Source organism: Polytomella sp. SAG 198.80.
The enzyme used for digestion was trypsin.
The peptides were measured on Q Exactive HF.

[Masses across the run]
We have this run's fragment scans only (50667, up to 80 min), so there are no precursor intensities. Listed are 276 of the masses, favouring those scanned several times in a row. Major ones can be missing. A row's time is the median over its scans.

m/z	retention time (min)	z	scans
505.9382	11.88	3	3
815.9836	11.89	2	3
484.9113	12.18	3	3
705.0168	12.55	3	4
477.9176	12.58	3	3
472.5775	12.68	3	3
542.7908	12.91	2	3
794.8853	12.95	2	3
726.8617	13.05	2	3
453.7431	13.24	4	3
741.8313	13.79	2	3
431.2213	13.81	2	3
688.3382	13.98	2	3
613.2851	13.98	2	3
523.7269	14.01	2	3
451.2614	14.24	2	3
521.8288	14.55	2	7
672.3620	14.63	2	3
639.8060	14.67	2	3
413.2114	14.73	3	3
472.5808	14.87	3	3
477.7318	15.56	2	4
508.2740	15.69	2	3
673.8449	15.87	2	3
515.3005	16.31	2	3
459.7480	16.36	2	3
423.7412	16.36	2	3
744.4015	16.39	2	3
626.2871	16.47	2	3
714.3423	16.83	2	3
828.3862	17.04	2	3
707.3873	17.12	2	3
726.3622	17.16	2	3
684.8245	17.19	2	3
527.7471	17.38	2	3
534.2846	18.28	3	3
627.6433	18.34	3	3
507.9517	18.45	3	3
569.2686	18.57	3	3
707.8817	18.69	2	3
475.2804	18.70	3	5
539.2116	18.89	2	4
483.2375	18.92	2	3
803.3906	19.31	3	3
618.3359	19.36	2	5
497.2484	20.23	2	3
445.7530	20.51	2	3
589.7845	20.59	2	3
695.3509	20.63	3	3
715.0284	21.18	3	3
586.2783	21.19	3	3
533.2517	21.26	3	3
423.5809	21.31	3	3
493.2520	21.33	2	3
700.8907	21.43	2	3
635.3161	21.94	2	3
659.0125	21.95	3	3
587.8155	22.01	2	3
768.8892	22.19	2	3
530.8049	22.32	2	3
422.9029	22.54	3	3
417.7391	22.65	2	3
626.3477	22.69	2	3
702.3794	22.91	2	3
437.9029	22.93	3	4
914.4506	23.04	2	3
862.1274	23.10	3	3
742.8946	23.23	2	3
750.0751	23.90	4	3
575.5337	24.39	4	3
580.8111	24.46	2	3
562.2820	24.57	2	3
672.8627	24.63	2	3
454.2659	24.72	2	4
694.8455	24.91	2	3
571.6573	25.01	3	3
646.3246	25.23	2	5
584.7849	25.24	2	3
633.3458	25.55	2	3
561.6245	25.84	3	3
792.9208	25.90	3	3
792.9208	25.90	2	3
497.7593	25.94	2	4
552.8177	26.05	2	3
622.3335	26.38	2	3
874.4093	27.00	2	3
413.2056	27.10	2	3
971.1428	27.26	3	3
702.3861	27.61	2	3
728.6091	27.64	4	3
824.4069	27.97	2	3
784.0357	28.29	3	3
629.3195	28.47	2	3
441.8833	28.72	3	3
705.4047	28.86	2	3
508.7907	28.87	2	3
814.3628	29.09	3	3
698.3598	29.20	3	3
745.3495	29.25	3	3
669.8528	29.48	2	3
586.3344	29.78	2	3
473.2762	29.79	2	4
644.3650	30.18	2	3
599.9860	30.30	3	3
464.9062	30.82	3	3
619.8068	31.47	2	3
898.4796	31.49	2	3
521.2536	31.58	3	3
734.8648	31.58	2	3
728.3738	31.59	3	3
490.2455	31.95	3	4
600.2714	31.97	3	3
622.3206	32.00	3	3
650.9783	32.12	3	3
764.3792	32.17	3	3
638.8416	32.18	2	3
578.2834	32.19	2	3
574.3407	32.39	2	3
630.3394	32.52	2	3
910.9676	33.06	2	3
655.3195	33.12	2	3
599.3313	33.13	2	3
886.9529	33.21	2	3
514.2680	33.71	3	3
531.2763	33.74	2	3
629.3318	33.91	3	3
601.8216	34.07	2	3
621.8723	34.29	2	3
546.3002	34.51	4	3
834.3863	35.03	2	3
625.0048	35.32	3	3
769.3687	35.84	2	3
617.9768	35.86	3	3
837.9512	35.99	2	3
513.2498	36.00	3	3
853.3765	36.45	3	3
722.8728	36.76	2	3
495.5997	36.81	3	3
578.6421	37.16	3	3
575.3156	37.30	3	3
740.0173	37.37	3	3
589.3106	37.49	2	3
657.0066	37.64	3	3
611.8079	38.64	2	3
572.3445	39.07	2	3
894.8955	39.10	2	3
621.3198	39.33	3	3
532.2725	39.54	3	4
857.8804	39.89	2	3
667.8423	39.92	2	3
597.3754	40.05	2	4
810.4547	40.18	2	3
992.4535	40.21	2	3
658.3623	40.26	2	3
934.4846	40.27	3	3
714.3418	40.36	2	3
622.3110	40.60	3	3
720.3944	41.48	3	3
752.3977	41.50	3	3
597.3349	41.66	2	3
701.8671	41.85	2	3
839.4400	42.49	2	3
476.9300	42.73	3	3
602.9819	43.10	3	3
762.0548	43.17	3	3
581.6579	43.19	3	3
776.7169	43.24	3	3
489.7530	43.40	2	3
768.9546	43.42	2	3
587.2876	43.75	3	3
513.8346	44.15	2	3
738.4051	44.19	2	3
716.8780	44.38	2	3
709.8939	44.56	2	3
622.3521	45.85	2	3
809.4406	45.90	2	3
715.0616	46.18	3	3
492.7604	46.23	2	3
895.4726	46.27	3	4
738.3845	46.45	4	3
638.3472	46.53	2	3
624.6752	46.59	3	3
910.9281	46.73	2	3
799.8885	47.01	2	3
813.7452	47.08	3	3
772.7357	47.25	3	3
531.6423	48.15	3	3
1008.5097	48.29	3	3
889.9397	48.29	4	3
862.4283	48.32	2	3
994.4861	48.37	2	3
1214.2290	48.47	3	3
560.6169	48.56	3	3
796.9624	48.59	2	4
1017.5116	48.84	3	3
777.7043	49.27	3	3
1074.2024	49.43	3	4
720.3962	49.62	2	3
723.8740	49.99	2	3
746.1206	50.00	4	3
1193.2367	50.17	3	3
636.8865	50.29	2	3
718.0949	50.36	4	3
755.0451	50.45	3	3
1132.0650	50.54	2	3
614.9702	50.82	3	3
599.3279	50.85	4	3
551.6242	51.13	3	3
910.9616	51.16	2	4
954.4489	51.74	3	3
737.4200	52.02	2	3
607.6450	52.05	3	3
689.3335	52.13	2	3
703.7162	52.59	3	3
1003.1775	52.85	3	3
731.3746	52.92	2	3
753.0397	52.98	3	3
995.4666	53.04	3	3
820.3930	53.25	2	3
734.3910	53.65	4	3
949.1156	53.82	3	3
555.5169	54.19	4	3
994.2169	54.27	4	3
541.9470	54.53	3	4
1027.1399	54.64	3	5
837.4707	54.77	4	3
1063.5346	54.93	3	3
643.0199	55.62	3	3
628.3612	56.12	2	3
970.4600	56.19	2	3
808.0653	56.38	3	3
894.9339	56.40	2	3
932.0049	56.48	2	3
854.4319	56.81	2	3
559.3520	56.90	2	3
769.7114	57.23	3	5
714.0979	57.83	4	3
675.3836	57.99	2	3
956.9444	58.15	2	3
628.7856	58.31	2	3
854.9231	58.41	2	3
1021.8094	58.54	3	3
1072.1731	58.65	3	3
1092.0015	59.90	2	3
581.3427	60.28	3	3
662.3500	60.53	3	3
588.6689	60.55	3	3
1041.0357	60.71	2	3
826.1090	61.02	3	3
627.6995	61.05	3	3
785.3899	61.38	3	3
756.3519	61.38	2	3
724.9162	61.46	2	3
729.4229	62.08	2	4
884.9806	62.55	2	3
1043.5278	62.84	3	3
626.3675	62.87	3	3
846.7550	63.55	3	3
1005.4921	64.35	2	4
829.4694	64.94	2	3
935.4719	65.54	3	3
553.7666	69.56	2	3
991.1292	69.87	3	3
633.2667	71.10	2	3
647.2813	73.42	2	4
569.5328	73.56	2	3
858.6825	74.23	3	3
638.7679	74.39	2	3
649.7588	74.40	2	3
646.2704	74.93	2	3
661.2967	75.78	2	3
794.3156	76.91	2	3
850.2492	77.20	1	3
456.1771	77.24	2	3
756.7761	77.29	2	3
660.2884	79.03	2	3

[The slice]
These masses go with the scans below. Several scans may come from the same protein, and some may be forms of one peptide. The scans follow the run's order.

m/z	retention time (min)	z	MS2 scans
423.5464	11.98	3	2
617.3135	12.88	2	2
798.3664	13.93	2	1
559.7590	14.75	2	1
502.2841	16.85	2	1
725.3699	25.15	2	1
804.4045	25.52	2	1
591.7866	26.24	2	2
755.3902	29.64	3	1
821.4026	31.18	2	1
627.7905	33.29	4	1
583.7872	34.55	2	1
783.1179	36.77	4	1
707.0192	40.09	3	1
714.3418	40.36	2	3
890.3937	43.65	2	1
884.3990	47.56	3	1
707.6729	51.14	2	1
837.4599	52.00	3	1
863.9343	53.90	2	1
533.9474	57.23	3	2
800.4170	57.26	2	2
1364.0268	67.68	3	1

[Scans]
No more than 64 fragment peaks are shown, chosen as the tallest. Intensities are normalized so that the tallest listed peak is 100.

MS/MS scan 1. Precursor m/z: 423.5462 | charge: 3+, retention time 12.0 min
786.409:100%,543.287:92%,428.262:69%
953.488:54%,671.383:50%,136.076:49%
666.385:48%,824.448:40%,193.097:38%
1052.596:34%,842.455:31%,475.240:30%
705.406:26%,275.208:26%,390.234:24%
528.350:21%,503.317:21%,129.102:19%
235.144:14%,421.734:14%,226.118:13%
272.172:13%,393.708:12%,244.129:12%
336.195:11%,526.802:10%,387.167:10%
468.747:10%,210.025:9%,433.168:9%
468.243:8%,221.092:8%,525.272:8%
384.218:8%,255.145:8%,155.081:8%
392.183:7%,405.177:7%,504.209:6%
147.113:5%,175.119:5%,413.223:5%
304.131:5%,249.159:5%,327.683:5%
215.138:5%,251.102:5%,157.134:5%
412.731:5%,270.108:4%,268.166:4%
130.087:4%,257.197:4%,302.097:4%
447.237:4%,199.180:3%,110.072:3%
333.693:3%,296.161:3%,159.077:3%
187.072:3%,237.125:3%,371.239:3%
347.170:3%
Peptide call: GYVYDKDGVPR - firm
What each peak is:
ion	m/z
y1	175.119
y2	272.172
y3	371.239
y4	428.262
y5	543.287
y6	671.383
y6(2+)	336.195
y7	786.409
y7(2+)	393.708
y8(2+)	475.240
b2	221.092
y2-17	255.145
y5-18	525.272
y6-17(2+)	327.683
a2	193.097
internal DK	244.129
immonium Y	136.076

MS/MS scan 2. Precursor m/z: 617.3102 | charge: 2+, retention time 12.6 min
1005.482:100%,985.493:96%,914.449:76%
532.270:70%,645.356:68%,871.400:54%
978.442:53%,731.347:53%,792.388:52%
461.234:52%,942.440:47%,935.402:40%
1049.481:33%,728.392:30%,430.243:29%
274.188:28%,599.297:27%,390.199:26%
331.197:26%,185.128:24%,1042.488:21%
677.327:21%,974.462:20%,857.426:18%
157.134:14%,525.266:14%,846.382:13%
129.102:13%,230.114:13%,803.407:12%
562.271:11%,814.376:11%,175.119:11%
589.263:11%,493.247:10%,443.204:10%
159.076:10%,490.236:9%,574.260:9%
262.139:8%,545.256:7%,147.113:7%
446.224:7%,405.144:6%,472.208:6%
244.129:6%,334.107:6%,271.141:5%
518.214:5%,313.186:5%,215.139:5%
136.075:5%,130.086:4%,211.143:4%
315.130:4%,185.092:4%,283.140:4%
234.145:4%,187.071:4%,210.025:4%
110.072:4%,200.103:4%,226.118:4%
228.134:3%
Peptide call: LAAGEM(ox)LAAGADK - firm
What each peak is:
ion	m/z
y1	147.113
y2	262.139
y4	390.199
y5	461.234
y6	532.270
y7	645.356
y8	792.388
y10	978.442
y11	1049.481
b2	185.128
b4	313.186
b6	589.263
y1-18	129.102
y1-17	130.086
y2-18	244.129
y8-64	728.392
y10-64	914.449
y11-64	985.493
b6-64	525.266
a2	157.134
internal AAG	200.103
internal AAGA	271.141
internal AGAD	315.130
internal GEM(ox)	334.107
internal AGEM(ox)	405.144

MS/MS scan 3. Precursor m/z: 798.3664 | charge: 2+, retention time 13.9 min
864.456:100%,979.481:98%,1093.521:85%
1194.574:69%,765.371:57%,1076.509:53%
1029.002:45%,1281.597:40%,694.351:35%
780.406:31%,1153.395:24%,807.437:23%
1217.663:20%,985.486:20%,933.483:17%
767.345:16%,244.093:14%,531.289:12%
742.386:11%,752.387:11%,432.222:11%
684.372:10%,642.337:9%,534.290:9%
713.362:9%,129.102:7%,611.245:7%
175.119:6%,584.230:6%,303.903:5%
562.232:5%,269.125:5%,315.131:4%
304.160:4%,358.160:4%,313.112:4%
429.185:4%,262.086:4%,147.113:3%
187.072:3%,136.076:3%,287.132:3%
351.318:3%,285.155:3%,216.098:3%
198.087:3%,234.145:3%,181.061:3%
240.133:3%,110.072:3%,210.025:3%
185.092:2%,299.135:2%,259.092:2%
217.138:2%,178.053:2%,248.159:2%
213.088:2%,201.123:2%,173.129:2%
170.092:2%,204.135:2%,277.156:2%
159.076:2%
Peptide call: ADGASTNN(deam)GLYVQER - firm
What each peak is:
ion	m/z
y1	175.119
y2	304.160
y3	432.222
y4	531.289
y5	694.351
y6	807.437
y7	864.456
y8	979.481
y9	1093.521
y10	1194.574
y11	1281.597
b2	187.072
b3	244.093
b4	315.131
y2-17	287.132
y9-17	1076.509
a2	159.076
a3	216.098
internal LY	277.156
immonium Y	136.076

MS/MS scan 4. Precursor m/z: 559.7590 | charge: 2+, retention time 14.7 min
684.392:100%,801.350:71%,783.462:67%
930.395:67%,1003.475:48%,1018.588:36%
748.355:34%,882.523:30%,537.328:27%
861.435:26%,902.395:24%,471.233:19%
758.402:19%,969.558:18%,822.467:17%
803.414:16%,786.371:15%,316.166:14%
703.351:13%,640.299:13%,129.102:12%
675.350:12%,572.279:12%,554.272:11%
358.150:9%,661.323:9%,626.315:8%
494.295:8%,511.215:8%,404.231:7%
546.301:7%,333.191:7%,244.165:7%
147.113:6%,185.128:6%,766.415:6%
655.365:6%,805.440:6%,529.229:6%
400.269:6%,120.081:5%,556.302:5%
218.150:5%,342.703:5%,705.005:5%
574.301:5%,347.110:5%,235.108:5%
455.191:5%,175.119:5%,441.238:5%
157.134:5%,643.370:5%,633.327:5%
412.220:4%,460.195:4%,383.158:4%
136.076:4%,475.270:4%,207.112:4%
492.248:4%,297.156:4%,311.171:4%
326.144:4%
Peptide call: HGYLTNDEVA - fair
What each peak is:
ion	m/z
b3	358.150
b4	471.233
b5	572.279
b7	801.350
b8	930.395
y5-18	529.229
b5-18	554.272
a8	902.395
immonium Y	136.076

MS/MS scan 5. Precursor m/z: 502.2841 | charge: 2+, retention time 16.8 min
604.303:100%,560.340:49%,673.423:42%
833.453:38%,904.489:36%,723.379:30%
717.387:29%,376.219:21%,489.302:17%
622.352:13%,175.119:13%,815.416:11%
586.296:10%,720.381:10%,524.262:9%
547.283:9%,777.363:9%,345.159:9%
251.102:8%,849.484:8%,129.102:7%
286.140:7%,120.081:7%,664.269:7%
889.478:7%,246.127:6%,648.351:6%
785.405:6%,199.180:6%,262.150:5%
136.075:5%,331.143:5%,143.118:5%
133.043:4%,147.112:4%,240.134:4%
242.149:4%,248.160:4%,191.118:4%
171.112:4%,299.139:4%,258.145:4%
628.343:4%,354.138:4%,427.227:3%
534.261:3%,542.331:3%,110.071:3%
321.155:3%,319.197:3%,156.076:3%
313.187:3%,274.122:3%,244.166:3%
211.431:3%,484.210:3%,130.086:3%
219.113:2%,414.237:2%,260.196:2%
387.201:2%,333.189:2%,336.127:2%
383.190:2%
Peptide call: VAC(cam)LALGATK - firm
What each peak is:
ion	m/z
y1	147.112
y2	248.160
y3	319.197
y4	376.219
y5	489.302
y6	560.340
y7	673.423
y8	833.453
y9	904.489
b2	171.112
b3	331.143
b6	628.343
y1-18	129.102
y1-17	130.086
y6-18	542.331
a2	143.118
internal ALG	242.149
internal ALGA	313.187
internal AC(cam)L	345.159
immonium C(cam)	133.043

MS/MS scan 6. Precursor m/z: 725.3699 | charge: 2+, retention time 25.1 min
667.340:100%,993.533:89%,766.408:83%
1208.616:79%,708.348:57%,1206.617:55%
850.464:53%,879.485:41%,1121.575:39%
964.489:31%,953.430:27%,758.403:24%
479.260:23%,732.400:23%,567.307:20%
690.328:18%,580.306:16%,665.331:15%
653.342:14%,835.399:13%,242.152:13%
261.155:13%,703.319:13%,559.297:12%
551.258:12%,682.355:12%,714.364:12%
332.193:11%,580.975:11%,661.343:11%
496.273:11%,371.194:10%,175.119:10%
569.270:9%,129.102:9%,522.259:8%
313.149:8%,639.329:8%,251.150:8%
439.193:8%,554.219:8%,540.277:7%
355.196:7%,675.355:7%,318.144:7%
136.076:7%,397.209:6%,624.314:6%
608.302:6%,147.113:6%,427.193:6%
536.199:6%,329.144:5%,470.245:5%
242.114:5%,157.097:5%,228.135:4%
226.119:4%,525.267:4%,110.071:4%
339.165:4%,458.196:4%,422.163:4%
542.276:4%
Peptide call: SGPSQNLVSTFANK - firm
What each peak is:
ion	m/z
y1	147.113
y2	261.155
y3	332.193
y4	479.260
y5	580.306
y6	667.340
y7	766.408
y8	879.485
y9	993.533
y11	1208.616
y12(2+)	653.342
b3	242.114
b4	329.144
y1-18	129.102
b5-18	439.193
b6-17	554.219
internal NL	228.135
internal PSQ	313.149
internal PSQN	427.193
internal PSQNL	540.277

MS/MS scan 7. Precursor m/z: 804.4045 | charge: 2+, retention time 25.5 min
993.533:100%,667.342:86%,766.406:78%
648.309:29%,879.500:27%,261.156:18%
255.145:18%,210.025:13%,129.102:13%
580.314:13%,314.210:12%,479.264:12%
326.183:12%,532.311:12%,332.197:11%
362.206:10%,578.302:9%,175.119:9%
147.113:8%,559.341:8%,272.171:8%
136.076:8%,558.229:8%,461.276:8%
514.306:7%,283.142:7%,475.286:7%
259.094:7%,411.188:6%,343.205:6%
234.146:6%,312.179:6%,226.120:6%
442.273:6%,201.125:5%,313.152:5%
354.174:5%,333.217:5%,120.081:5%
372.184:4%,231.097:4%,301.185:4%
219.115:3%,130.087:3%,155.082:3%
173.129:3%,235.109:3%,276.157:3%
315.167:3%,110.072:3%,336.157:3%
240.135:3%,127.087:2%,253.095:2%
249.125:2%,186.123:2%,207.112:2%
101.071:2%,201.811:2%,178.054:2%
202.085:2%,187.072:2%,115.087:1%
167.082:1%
Relative to scan 6, the neutral mass is about 158.07 Da heavier. Shared peaks include scan 6's y2, y3, y4, y5, y6, y7, y8 and y9.
Peptide call: ASSGPSQNLVSTFANK - firm
What each peak is:
ion	m/z
y1	147.113
y2	261.156
y3	332.197
y4	479.264
y5	580.314
y6	667.342
y7	766.406
y8	879.500
y9	993.533
y1-18	129.102
y1-17	130.087
y3-17	315.167
internal GP-28	127.087
internal GP	155.082
internal FA	219.115
internal TF	249.125
internal PSQ	313.152
internal STF	336.157
immonium Q	101.071
immonium F	120.081

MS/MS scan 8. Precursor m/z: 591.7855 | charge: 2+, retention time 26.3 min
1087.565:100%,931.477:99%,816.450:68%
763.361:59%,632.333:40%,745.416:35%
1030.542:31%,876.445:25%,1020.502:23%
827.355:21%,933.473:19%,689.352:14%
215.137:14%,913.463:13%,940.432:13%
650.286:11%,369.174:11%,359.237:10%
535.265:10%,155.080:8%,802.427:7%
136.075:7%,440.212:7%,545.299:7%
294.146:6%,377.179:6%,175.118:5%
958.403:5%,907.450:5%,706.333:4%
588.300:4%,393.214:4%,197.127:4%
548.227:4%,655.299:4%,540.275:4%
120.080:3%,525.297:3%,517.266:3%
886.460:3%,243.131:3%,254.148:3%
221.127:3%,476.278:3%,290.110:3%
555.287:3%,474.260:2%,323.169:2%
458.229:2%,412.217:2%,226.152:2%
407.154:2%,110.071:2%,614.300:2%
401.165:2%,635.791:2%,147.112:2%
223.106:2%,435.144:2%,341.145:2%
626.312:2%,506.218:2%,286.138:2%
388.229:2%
Peptide call: EILGDDFVM(ox)K - good
What each peak is:
ion	m/z
y1	147.112
y2	294.146
y3	393.214
y4	540.275
y5	655.299
y7	827.355
y8	940.432
b2	243.131
y4-64	476.278
y6-64	706.333
a2	215.137
immonium F	120.080

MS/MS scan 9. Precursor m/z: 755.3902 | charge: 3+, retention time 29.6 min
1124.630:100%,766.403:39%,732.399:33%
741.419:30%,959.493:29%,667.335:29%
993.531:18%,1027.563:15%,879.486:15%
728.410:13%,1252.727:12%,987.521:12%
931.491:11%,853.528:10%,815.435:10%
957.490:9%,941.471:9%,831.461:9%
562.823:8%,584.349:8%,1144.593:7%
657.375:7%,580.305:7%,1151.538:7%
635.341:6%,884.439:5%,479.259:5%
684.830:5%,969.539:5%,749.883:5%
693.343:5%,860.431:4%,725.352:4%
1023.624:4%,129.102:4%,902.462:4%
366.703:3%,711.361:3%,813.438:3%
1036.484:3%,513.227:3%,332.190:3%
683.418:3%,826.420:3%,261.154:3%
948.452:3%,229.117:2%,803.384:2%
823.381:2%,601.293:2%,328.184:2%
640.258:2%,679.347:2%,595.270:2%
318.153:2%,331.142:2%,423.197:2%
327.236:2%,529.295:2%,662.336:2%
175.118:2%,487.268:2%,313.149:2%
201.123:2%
Relative to scan 7, this peptide measures about 656.35 Da heavier. Shared peaks include scan 7's y2, y3, y4, y5, y6, y7, y8 and y9.
Peptide call: KVVC(cam)GLASSGPSQNLVSTFANK - firm
What each peak is:
ion	m/z
y2	261.154
y3	332.190
y4	479.259
y5	580.305
y6	667.335
y7	766.403
y8	879.486
y9	993.531
b3	327.236
b4	487.268
b6	657.375
b7	728.410
b8	815.435
b9	902.462
b10	959.493
b14(2+)	693.343
b15(2+)	749.883
y1-18	129.102
b10-18	941.471
b14-17(2+)	684.830
a10	931.491
internal PSQ	313.149
internal C(cam)GL	331.142

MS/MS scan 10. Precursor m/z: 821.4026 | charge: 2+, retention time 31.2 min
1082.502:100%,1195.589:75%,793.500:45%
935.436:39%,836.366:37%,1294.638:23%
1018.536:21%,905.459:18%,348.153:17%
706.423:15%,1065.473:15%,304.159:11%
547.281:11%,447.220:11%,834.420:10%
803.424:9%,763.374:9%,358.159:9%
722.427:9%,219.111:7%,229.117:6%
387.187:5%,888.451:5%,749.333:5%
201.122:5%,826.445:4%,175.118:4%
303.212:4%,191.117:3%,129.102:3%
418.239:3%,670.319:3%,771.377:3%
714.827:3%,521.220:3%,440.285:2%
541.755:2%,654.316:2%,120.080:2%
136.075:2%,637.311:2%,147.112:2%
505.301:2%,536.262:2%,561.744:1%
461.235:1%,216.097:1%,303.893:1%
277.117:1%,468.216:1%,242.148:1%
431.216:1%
Peptide call: AFEVIFVSSDKDER - firm
What each peak is:
ion	m/z
y1	175.118
y2	304.159
y4	547.281
y6	749.333
y7	836.366
y8	935.436
y9	1082.502
y9(2+)	541.755
y10	1195.589
b2	219.111
b3	348.153
b4	447.220
y9-17	1065.473
a2	191.117
internal EV-28	201.122
internal EV	229.117
internal FE	277.117
immonium F	120.080

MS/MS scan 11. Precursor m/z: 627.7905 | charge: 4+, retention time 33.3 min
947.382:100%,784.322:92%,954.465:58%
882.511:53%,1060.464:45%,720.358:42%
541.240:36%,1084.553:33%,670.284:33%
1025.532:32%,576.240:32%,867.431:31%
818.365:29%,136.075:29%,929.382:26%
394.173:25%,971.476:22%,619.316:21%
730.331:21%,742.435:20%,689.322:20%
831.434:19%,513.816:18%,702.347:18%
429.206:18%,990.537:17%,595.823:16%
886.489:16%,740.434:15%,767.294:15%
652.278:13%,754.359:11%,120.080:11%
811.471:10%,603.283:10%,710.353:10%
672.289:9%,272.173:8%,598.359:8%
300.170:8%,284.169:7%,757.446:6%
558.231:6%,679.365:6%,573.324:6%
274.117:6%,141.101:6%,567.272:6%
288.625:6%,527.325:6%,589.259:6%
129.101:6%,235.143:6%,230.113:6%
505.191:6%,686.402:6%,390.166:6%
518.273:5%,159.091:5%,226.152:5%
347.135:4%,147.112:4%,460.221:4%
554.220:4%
Peptide call: LWTC(cam)TPKPEDYYSFTTYAHK - good
What each peak is:
ion	m/z
y1	147.112
y2	284.169
y4	518.273
y5	619.316
y6	720.358
y7	867.431
y8	954.465
y13(3+)	541.240
b2	300.170
y1-18	129.101
y6-18	702.347
a2	272.173
internal PEDY	505.191
internal PKPED	567.272
internal PKPEDY	730.331
immonium F	120.080
immonium Y	136.075
immonium W	159.091

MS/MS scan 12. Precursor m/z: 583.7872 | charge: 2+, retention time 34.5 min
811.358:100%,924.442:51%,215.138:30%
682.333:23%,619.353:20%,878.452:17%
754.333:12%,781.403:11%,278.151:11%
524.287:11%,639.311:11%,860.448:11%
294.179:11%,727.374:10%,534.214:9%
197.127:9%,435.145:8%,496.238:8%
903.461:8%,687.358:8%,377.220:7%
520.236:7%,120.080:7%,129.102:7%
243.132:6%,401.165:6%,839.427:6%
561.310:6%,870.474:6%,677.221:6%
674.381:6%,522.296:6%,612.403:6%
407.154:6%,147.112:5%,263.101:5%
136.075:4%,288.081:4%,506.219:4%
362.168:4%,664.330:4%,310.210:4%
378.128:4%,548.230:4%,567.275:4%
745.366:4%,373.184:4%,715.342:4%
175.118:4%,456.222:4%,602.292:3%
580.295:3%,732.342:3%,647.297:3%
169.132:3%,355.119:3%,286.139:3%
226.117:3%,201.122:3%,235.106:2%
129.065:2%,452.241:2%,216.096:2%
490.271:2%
Relative to scan 8, this peptide measures about 16.00 Da lighter. Shared peaks include that scan's b2 and y1. Shifted by that mass: scan 8's y2 to 278.151, y3 to 377.220, y4 to 524.287, y5 to 639.311, y7 to 811.358.
Peptide call: EILGDDFVMK - firm
What each peak is:
ion	m/z
y1	147.112
y2	278.151
y3	377.220
y4	524.287
y5	639.311
y6	754.333
y7	811.358
y8	924.442
b2	243.132
y1-18	129.102
a2	215.138
internal DF-28	235.106
internal DF	263.101
internal LGD	286.139
internal GDD	288.081
internal DFV	362.168
internal DDF	378.128
internal LGDD	401.165
internal GDDF	435.145
immonium F	120.080

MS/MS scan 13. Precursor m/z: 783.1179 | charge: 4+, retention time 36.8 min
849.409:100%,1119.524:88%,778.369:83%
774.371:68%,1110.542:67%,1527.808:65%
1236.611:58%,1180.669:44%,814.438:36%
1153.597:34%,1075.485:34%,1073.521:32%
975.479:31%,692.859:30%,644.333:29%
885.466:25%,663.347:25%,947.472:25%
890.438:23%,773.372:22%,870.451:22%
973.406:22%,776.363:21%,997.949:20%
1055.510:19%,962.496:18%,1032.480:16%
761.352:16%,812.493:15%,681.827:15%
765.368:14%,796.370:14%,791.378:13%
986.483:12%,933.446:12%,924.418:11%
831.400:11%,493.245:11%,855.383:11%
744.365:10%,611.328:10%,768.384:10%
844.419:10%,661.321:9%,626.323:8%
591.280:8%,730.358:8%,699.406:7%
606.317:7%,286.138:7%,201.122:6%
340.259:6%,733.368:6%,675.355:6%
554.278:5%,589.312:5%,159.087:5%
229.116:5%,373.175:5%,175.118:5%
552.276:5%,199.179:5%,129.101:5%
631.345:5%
Peptide call: ADVASDPHGDRFPWIGGSQSSLAN(deam)GLSMQK - good
What each peak is:
ion	m/z
y4	493.245
y5	606.317
y6	663.347
y7	778.369
y8	849.409
y9	962.496
b3	286.138
b14(2+)	776.363
b18(2+)	933.446
y1-18	129.101
y5-17	589.312
y7-17	761.352
y8-18	831.400
y11-17	1119.524
b18-18(2+)	924.418
b20-17(2+)	1032.480
b21-18(2+)	1075.485

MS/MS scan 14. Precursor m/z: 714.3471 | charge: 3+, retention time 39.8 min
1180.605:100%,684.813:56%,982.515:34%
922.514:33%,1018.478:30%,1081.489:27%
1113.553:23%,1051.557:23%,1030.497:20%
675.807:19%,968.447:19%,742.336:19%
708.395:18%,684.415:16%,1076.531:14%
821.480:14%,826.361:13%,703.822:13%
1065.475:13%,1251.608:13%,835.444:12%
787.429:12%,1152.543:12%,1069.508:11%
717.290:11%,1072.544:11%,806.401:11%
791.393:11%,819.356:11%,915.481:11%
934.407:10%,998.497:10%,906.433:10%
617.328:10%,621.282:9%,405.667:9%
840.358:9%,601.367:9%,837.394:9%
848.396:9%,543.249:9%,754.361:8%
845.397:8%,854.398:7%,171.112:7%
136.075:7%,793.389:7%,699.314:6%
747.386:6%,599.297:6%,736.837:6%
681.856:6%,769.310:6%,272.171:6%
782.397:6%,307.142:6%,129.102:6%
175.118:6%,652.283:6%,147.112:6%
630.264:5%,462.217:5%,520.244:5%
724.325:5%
Peptide call: VAAENALGGEFVLIQEGAHGH + a sodium ion in place of a proton (+21.982 Da) (site open) - tentative
What each peak is:
ion	m/z
y8	848.396
y14(2+)	736.837
y15(2+)	793.389
b2	171.112
b10	934.407
b11	1081.489
y7-18	717.290
y13-18(2+)	699.314

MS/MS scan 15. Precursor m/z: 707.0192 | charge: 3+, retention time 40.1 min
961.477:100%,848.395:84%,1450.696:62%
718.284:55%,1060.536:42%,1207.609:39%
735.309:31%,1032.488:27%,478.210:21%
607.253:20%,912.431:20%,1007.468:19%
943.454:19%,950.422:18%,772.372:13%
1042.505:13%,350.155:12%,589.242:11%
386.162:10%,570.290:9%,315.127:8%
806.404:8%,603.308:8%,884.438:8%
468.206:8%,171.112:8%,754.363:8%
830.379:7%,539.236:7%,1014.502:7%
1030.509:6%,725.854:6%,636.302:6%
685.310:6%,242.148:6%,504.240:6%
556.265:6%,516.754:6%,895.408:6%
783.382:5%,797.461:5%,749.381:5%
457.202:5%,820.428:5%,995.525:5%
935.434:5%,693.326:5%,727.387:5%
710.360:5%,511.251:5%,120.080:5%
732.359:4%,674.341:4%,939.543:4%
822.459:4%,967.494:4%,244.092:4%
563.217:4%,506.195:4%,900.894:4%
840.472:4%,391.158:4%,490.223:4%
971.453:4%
Peptide call: VAAENALGGEFVLIQEGAHGH - firm
What each peak is:
ion	m/z
y3	350.155
y5	478.210
y6	607.253
y7	735.309
y8	848.395
y9	961.477
y10	1060.536
y11	1207.609
y14	1450.696
y14(2+)	725.854
b2	171.112
b3	242.148
b6	556.265
b10	912.431
y6-18	589.242
y7-17	718.284
y8-18	830.379
y9-18	943.454
b5-17	468.206
b6-17	539.236
b10-17	895.408
a10	884.438
internal EN	244.092
internal AEN	315.127
internal AAEN	386.162
internal GGEF	391.158
immonium F	120.080

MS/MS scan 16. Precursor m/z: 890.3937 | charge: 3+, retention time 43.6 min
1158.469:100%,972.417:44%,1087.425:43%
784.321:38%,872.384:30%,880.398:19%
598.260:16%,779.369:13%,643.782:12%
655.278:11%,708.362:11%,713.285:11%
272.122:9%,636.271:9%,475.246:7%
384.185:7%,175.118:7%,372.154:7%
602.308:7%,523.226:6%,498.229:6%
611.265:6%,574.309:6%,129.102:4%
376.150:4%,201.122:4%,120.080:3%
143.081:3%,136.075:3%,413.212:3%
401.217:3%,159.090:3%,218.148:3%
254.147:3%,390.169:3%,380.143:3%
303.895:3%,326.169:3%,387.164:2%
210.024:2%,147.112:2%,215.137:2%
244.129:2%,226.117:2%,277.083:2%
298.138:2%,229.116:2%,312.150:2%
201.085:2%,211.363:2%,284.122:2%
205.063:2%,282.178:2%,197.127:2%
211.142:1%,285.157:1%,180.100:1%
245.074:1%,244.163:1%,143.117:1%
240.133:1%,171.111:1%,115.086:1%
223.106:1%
Peptide call: AAEIM(ox)EYTDLLDKADSTADMYER selected as M+2 - good
What each peak is:
ion	m/z
y1	175.118
y4	598.260
y5	713.285
y6	784.321
y9	1087.425
y10	1158.469
y11(2+)	643.782
b2	143.081
b3	272.122
a2	115.086
a3	244.129
internal AE	201.085
internal DL-28	201.122
internal DL	229.116
internal M(ox)E	277.083
internal EIM(ox)-18	372.154
internal YTD	380.143
internal EIM(ox)	390.169
immonium Y	136.075

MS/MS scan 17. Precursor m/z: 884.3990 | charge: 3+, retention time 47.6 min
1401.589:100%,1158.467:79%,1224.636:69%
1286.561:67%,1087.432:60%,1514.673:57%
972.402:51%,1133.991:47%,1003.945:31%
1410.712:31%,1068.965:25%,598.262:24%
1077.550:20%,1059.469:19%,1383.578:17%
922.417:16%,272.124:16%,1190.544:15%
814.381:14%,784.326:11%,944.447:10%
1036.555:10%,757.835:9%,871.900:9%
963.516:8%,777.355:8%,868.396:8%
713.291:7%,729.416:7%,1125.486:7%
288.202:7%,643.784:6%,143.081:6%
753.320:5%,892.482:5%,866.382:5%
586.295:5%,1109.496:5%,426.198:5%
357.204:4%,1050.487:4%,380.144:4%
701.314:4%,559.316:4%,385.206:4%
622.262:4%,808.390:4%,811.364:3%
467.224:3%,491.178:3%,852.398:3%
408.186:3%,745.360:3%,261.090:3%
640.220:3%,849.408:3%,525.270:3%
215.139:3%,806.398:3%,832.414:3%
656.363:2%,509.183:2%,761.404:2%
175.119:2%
Peptide call: AAEIMEYTDLLDKADSTADMYER - firm
What each peak is:
ion	m/z
y1	175.119
y3	467.224
y4	598.262
y5	713.291
y6	784.326
y8	972.402
y9	1087.432
y10	1158.467
y11	1286.561
y11(2+)	643.784
y12	1401.589
y13	1514.673
y13(2+)	757.835
y14(2+)	814.381
y15(2+)	871.900
y16(2+)	922.417
y17(2+)	1003.945
y19(2+)	1133.991
y20(2+)	1190.544
b2	143.081
b3	272.124
b4	385.206
y12-18	1383.578
y18-18(2+)	1059.469
y19-17(2+)	1125.486
internal ME	261.090
internal YTD	380.144
internal EYTD	509.183
Another precursor seems to contribute: EVQSVFNAYGIGVDLR, charge 2, m/z 883.95; its peaks: y2 288.202, y5 559.316, y8 892.482, y9 963.516, y11 1224.636

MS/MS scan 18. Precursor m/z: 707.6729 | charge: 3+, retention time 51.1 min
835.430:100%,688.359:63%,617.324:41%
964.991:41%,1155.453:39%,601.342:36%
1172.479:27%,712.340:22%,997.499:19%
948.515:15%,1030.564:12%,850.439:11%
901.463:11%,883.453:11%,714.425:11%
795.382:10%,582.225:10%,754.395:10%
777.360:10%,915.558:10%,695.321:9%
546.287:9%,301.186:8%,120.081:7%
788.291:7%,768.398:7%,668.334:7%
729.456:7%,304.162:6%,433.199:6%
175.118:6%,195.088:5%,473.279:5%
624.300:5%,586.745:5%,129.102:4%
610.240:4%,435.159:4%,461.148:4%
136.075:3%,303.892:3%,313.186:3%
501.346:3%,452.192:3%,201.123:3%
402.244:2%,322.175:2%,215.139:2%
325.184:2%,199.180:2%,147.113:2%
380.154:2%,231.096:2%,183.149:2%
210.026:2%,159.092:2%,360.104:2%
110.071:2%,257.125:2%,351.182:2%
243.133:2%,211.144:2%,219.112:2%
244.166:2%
Peptide call: QGHEFITEDDIFAALEER selected as M+1 - firm
What each peak is:
ion	m/z
y1	175.118
y2	304.162
y3	433.199
y4	546.287
y5	617.324
y6	688.359
y7	835.430
y8	948.515
b4	452.192
b6	712.340
b10	1172.479
b10(2+)	586.745
b4-17	435.159
b5-17	582.225
b6-17	695.321
b7-18	795.382
b10-17	1155.453
internal GH	195.088
internal IT	215.139
internal FA	219.112
internal TE	231.096
internal LE	243.133
internal EDD	360.104
internal TEDD	461.148
immonium H	110.071
immonium F	120.081

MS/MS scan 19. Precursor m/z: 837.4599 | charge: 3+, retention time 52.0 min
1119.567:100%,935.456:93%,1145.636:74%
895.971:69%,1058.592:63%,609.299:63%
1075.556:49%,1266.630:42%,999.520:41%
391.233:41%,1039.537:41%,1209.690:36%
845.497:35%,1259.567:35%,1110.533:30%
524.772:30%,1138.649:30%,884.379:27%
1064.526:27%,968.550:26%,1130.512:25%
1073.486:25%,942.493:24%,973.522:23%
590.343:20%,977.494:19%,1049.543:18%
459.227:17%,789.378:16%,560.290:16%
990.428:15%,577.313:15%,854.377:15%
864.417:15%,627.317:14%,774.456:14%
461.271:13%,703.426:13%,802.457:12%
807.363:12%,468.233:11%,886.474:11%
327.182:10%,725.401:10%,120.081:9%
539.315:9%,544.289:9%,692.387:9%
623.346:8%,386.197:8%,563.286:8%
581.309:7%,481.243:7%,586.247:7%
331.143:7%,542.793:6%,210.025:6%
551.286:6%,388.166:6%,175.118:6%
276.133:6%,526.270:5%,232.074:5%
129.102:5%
Peptide call: HTELQPTQIAFVSGGVAALGSSLVK - good
What each peak is:
ion	m/z
y6	590.343
y7	703.426
y8	774.456
y9	845.497
y12	1058.592
y13	1145.636
b4	481.243
b5	609.299
b8	935.456
b8(2+)	468.233
b9(2+)	524.772
b10	1119.567
b10(2+)	560.290
b11	1266.630
y1-18	129.102
b7-18	789.378
b8-18(2+)	459.227
b10-18(2+)	551.286
b18-17(2+)	895.971
immonium F	120.081

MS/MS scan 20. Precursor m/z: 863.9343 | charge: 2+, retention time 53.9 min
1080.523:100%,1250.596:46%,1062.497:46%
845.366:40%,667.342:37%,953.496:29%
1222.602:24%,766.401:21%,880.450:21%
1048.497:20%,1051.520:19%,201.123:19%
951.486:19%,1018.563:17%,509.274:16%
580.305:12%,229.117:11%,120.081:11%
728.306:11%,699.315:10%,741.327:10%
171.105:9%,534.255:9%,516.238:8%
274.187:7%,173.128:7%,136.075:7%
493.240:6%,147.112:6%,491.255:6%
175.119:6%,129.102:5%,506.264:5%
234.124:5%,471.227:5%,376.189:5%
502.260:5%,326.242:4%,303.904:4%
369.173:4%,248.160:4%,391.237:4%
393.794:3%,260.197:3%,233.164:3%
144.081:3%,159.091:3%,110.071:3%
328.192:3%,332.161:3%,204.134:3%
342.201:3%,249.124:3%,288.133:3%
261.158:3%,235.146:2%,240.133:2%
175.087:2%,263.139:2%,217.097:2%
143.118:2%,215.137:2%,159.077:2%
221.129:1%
Peptide call: DLFTGIEANVSANFTK - firm
What each peak is:
ion	m/z
y1	147.112
y2	248.160
y4	509.274
y5	580.305
y6	667.342
y7	766.401
y8	880.450
y9	951.486
y10	1080.523
b2	229.117
b3	376.189
b5	534.255
y1-18	129.102
y4-18	491.255
b5-18	516.238
a2	201.123
internal TG	159.077
internal FT-28	221.129
internal LF-28	233.164
internal FT	249.124
internal LF	261.158
immonium F	120.081

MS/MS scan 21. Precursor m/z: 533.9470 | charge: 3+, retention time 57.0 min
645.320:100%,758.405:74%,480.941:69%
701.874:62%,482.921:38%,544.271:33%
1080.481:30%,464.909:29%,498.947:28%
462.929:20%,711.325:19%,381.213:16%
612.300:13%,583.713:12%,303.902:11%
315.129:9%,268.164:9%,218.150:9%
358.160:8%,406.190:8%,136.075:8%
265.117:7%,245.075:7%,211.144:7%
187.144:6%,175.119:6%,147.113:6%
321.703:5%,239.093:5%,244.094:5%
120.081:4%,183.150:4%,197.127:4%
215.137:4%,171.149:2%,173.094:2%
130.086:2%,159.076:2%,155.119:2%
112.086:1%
Peptide call: AGADELATLLTYYAK - firm
What each peak is:
ion	m/z
y1	147.113
y2	218.150
y3	381.213
y4	544.271
y5	645.320
y6	758.405
b4	315.129
y1-17	130.086
b8-18	711.325
internal TL-28	187.144
internal TL-18	197.127
internal TL	215.137
internal GAD	244.094
internal DE	245.075
internal TY	265.117
internal DEL	358.160
immonium Y	136.075

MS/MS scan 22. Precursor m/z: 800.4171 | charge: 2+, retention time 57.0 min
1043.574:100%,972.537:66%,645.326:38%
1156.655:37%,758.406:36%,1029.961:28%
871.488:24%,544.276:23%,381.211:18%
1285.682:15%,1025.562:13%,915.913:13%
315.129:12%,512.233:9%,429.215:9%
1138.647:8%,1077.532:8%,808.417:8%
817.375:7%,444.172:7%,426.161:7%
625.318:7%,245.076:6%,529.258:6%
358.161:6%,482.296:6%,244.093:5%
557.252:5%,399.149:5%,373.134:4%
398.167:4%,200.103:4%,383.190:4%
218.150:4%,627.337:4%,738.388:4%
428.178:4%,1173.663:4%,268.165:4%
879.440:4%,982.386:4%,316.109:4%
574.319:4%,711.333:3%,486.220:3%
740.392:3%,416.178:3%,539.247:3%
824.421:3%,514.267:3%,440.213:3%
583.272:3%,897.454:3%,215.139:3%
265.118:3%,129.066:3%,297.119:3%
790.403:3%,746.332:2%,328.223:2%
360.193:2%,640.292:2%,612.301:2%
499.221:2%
The same neutral mass as scan 21, at another charge and at about the same time. Recurring here: that scan's b4, y2, y3, y4, y5 and y6.
Peptide call: AGADELATLLTYYAK - firm
What each peak is:
ion	m/z
y2	218.150
y3	381.211
y4	544.276
y5	645.326
y6	758.406
y7	871.488
y8	972.537
y9	1043.574
y10	1156.655
b2	129.066
b3	200.103
b4	315.129
b5	444.172
b6	557.252
y6-18	740.392
y9-18	1025.562
y10-18	1138.647
b4-18	297.119
b5-18	426.161
b6-18	539.247
b8-18	711.333
b9-18	824.421
a5	416.178
a6	529.258
internal TL	215.139
internal GAD	244.093
internal DE	245.076
internal TY	265.118
internal TLL	328.223
internal DEL	358.161
internal GADE	373.134
internal YYA	398.167
internal TYY	428.178
internal TYYA	499.221

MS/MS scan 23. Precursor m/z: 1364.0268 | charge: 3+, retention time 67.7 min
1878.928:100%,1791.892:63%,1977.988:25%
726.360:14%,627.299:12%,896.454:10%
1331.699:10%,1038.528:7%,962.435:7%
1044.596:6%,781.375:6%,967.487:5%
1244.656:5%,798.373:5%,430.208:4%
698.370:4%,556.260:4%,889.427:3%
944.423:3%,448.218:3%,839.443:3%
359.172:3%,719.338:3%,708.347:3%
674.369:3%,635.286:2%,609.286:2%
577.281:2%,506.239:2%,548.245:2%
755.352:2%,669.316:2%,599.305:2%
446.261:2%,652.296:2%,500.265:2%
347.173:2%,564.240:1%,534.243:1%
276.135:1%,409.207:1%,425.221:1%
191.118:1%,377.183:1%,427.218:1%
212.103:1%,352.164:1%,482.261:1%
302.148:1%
Peptide call: AFQTFGFYPESIEAVIGAALVSPAEYSAEELKEVEAVK - good
What each peak is:
ion	m/z
y4	446.261
y6	674.369
y9	1044.596
y11	1244.656
y12	1331.699
y16	1791.892
y16(2+)	896.454
y17	1878.928
y18	1977.988
b3	347.173
b4	448.218
b8	962.435
b4-18	430.208
b5-18	577.281
b6-17	635.286
b7-18	781.375
b8-18	944.423
a2	191.118
internal FQ	276.135
internal FGF	352.164
internal FQT-18	359.172
internal FQT	377.183
internal PESI	427.218
internal PESIE	556.260
internal PESIEA	627.299

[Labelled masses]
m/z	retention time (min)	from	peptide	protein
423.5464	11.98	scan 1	GYVYDKDGVPR	Oxysterol-binding protein (A0A7S0VRR3)
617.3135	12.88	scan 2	LAAGEM(ox)LAAGADK	Oxysterol-binding protein (A0A7S0VRR3)
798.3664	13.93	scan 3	ADGASTNN(deam)GLYVQER	Oxysterol-binding protein (A0A7S0VRR3)
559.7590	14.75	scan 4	HGYLTNDEVA (uncertain)	Thioredoxin domain-containing protein (A0A7S0UU34), if the peptide is right
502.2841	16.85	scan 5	VAC(cam)LALGATK	Uncharacterized protein (A0A7S0UQX3)
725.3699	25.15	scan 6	SGPSQNLVSTFANK	Uncharacterized protein (A0A7S0UQX3)
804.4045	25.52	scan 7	ASSGPSQNLVSTFANK	Uncharacterized protein (A0A7S0UQX3)
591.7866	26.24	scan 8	EILGDDFVM(ox)K	Thioredoxin domain-containing protein (A0A7S0UU34)
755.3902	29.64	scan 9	KVVC(cam)GLASSGPSQNLVSTFANK	Uncharacterized protein (A0A7S0UQX3)
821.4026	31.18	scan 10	AFEVIFVSSDKDER	Thioredoxin domain-containing protein (A0A7S0UU34)
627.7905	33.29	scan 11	LWTC(cam)TPKPEDYYSFTTYAHK	Oxysterol-binding protein (A0A7S0VRR3)
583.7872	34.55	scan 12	EILGDDFVMK	Thioredoxin domain-containing protein (A0A7S0UU34)
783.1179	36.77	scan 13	ADVASDPHGDRFPWIGGSQSSLAN(deam)GLSMQK	Thioredoxin domain-containing protein (A0A7S0UU34)
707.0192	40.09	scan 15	VAAENALGGEFVLIQEGAHGH	Uncharacterized protein (A0A7S0UQX3)
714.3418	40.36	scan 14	VAAENALGGEFVLIQEGAHGH and a sodium ion in place of a proton (+21.982 Da), position not fixed by the fragments (only a guess)	Uncharacterized protein (A0A7S0UQX3), if the peptide is right
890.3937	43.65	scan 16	AAEIM(ox)EYTDLLDKADSTADMYER selected as M+2	Oxysterol-binding protein (A0A7S0VRR3)
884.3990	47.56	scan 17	AAEIMEYTDLLDKADSTADMYER	Oxysterol-binding protein (A0A7S0VRR3)
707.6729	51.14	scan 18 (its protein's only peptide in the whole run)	QGHEFITEDDIFAALEER selected as M+1	AAA+ ATPase domain-containing protein (A0A7S0VCJ1) (rests on one peptide)
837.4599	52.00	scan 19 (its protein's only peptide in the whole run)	HTELQPTQIAFVSGGVAALGSSLVK	Mitochondrial carrier protein (A0A7S0UU78) (rests on one peptide)
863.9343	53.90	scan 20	DLFTGIEANVSANFTK	Uncharacterized protein (A0A7S0UQX3)
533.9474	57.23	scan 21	AGADELATLLTYYAK	Uncharacterized protein (A0A7S0UQX3)
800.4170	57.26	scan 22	AGADELATLLTYYAK	Uncharacterized protein (A0A7S0UQX3)
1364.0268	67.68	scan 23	AFQTFGFYPESIEAVIGAALVSPAEYSAEELKEVEAVK	Uncharacterized protein (A0A7S0UQX3)

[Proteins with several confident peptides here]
- Scans 1, 2, 3, 11, 16 and 17: 5 peptides of Oxysterol-binding protein (PPAR00522_LOCUS22186, A0A7S0VRR3, Polytomella parva). These scans cover residues 48-62, 99-121, 273-283, 314-333 and 357-369 of its 459 residues.
- Scans 5, 6, 7, 9, 15, 20, 21, 22 and 23: 8 peptides of Uncharacterized protein (PPAR00522_LOCUS3193, A0A7S0UQX3, Polytomella parva). These scans cover residues 57-88, 156-171, 214-228 and 267-325 of its 325 residues. Scan 14 may belong here too.
- Scans 8, 10, 12 and 13: 3 peptides of Thioredoxin domain-containing protein (PPAR00522_LOCUS5615, A0A7S0UU34, Polytomella parva). These scans cover residues 12-21, 72-85 and 138-167 of its 198 residues. Scan 4 may belong here too.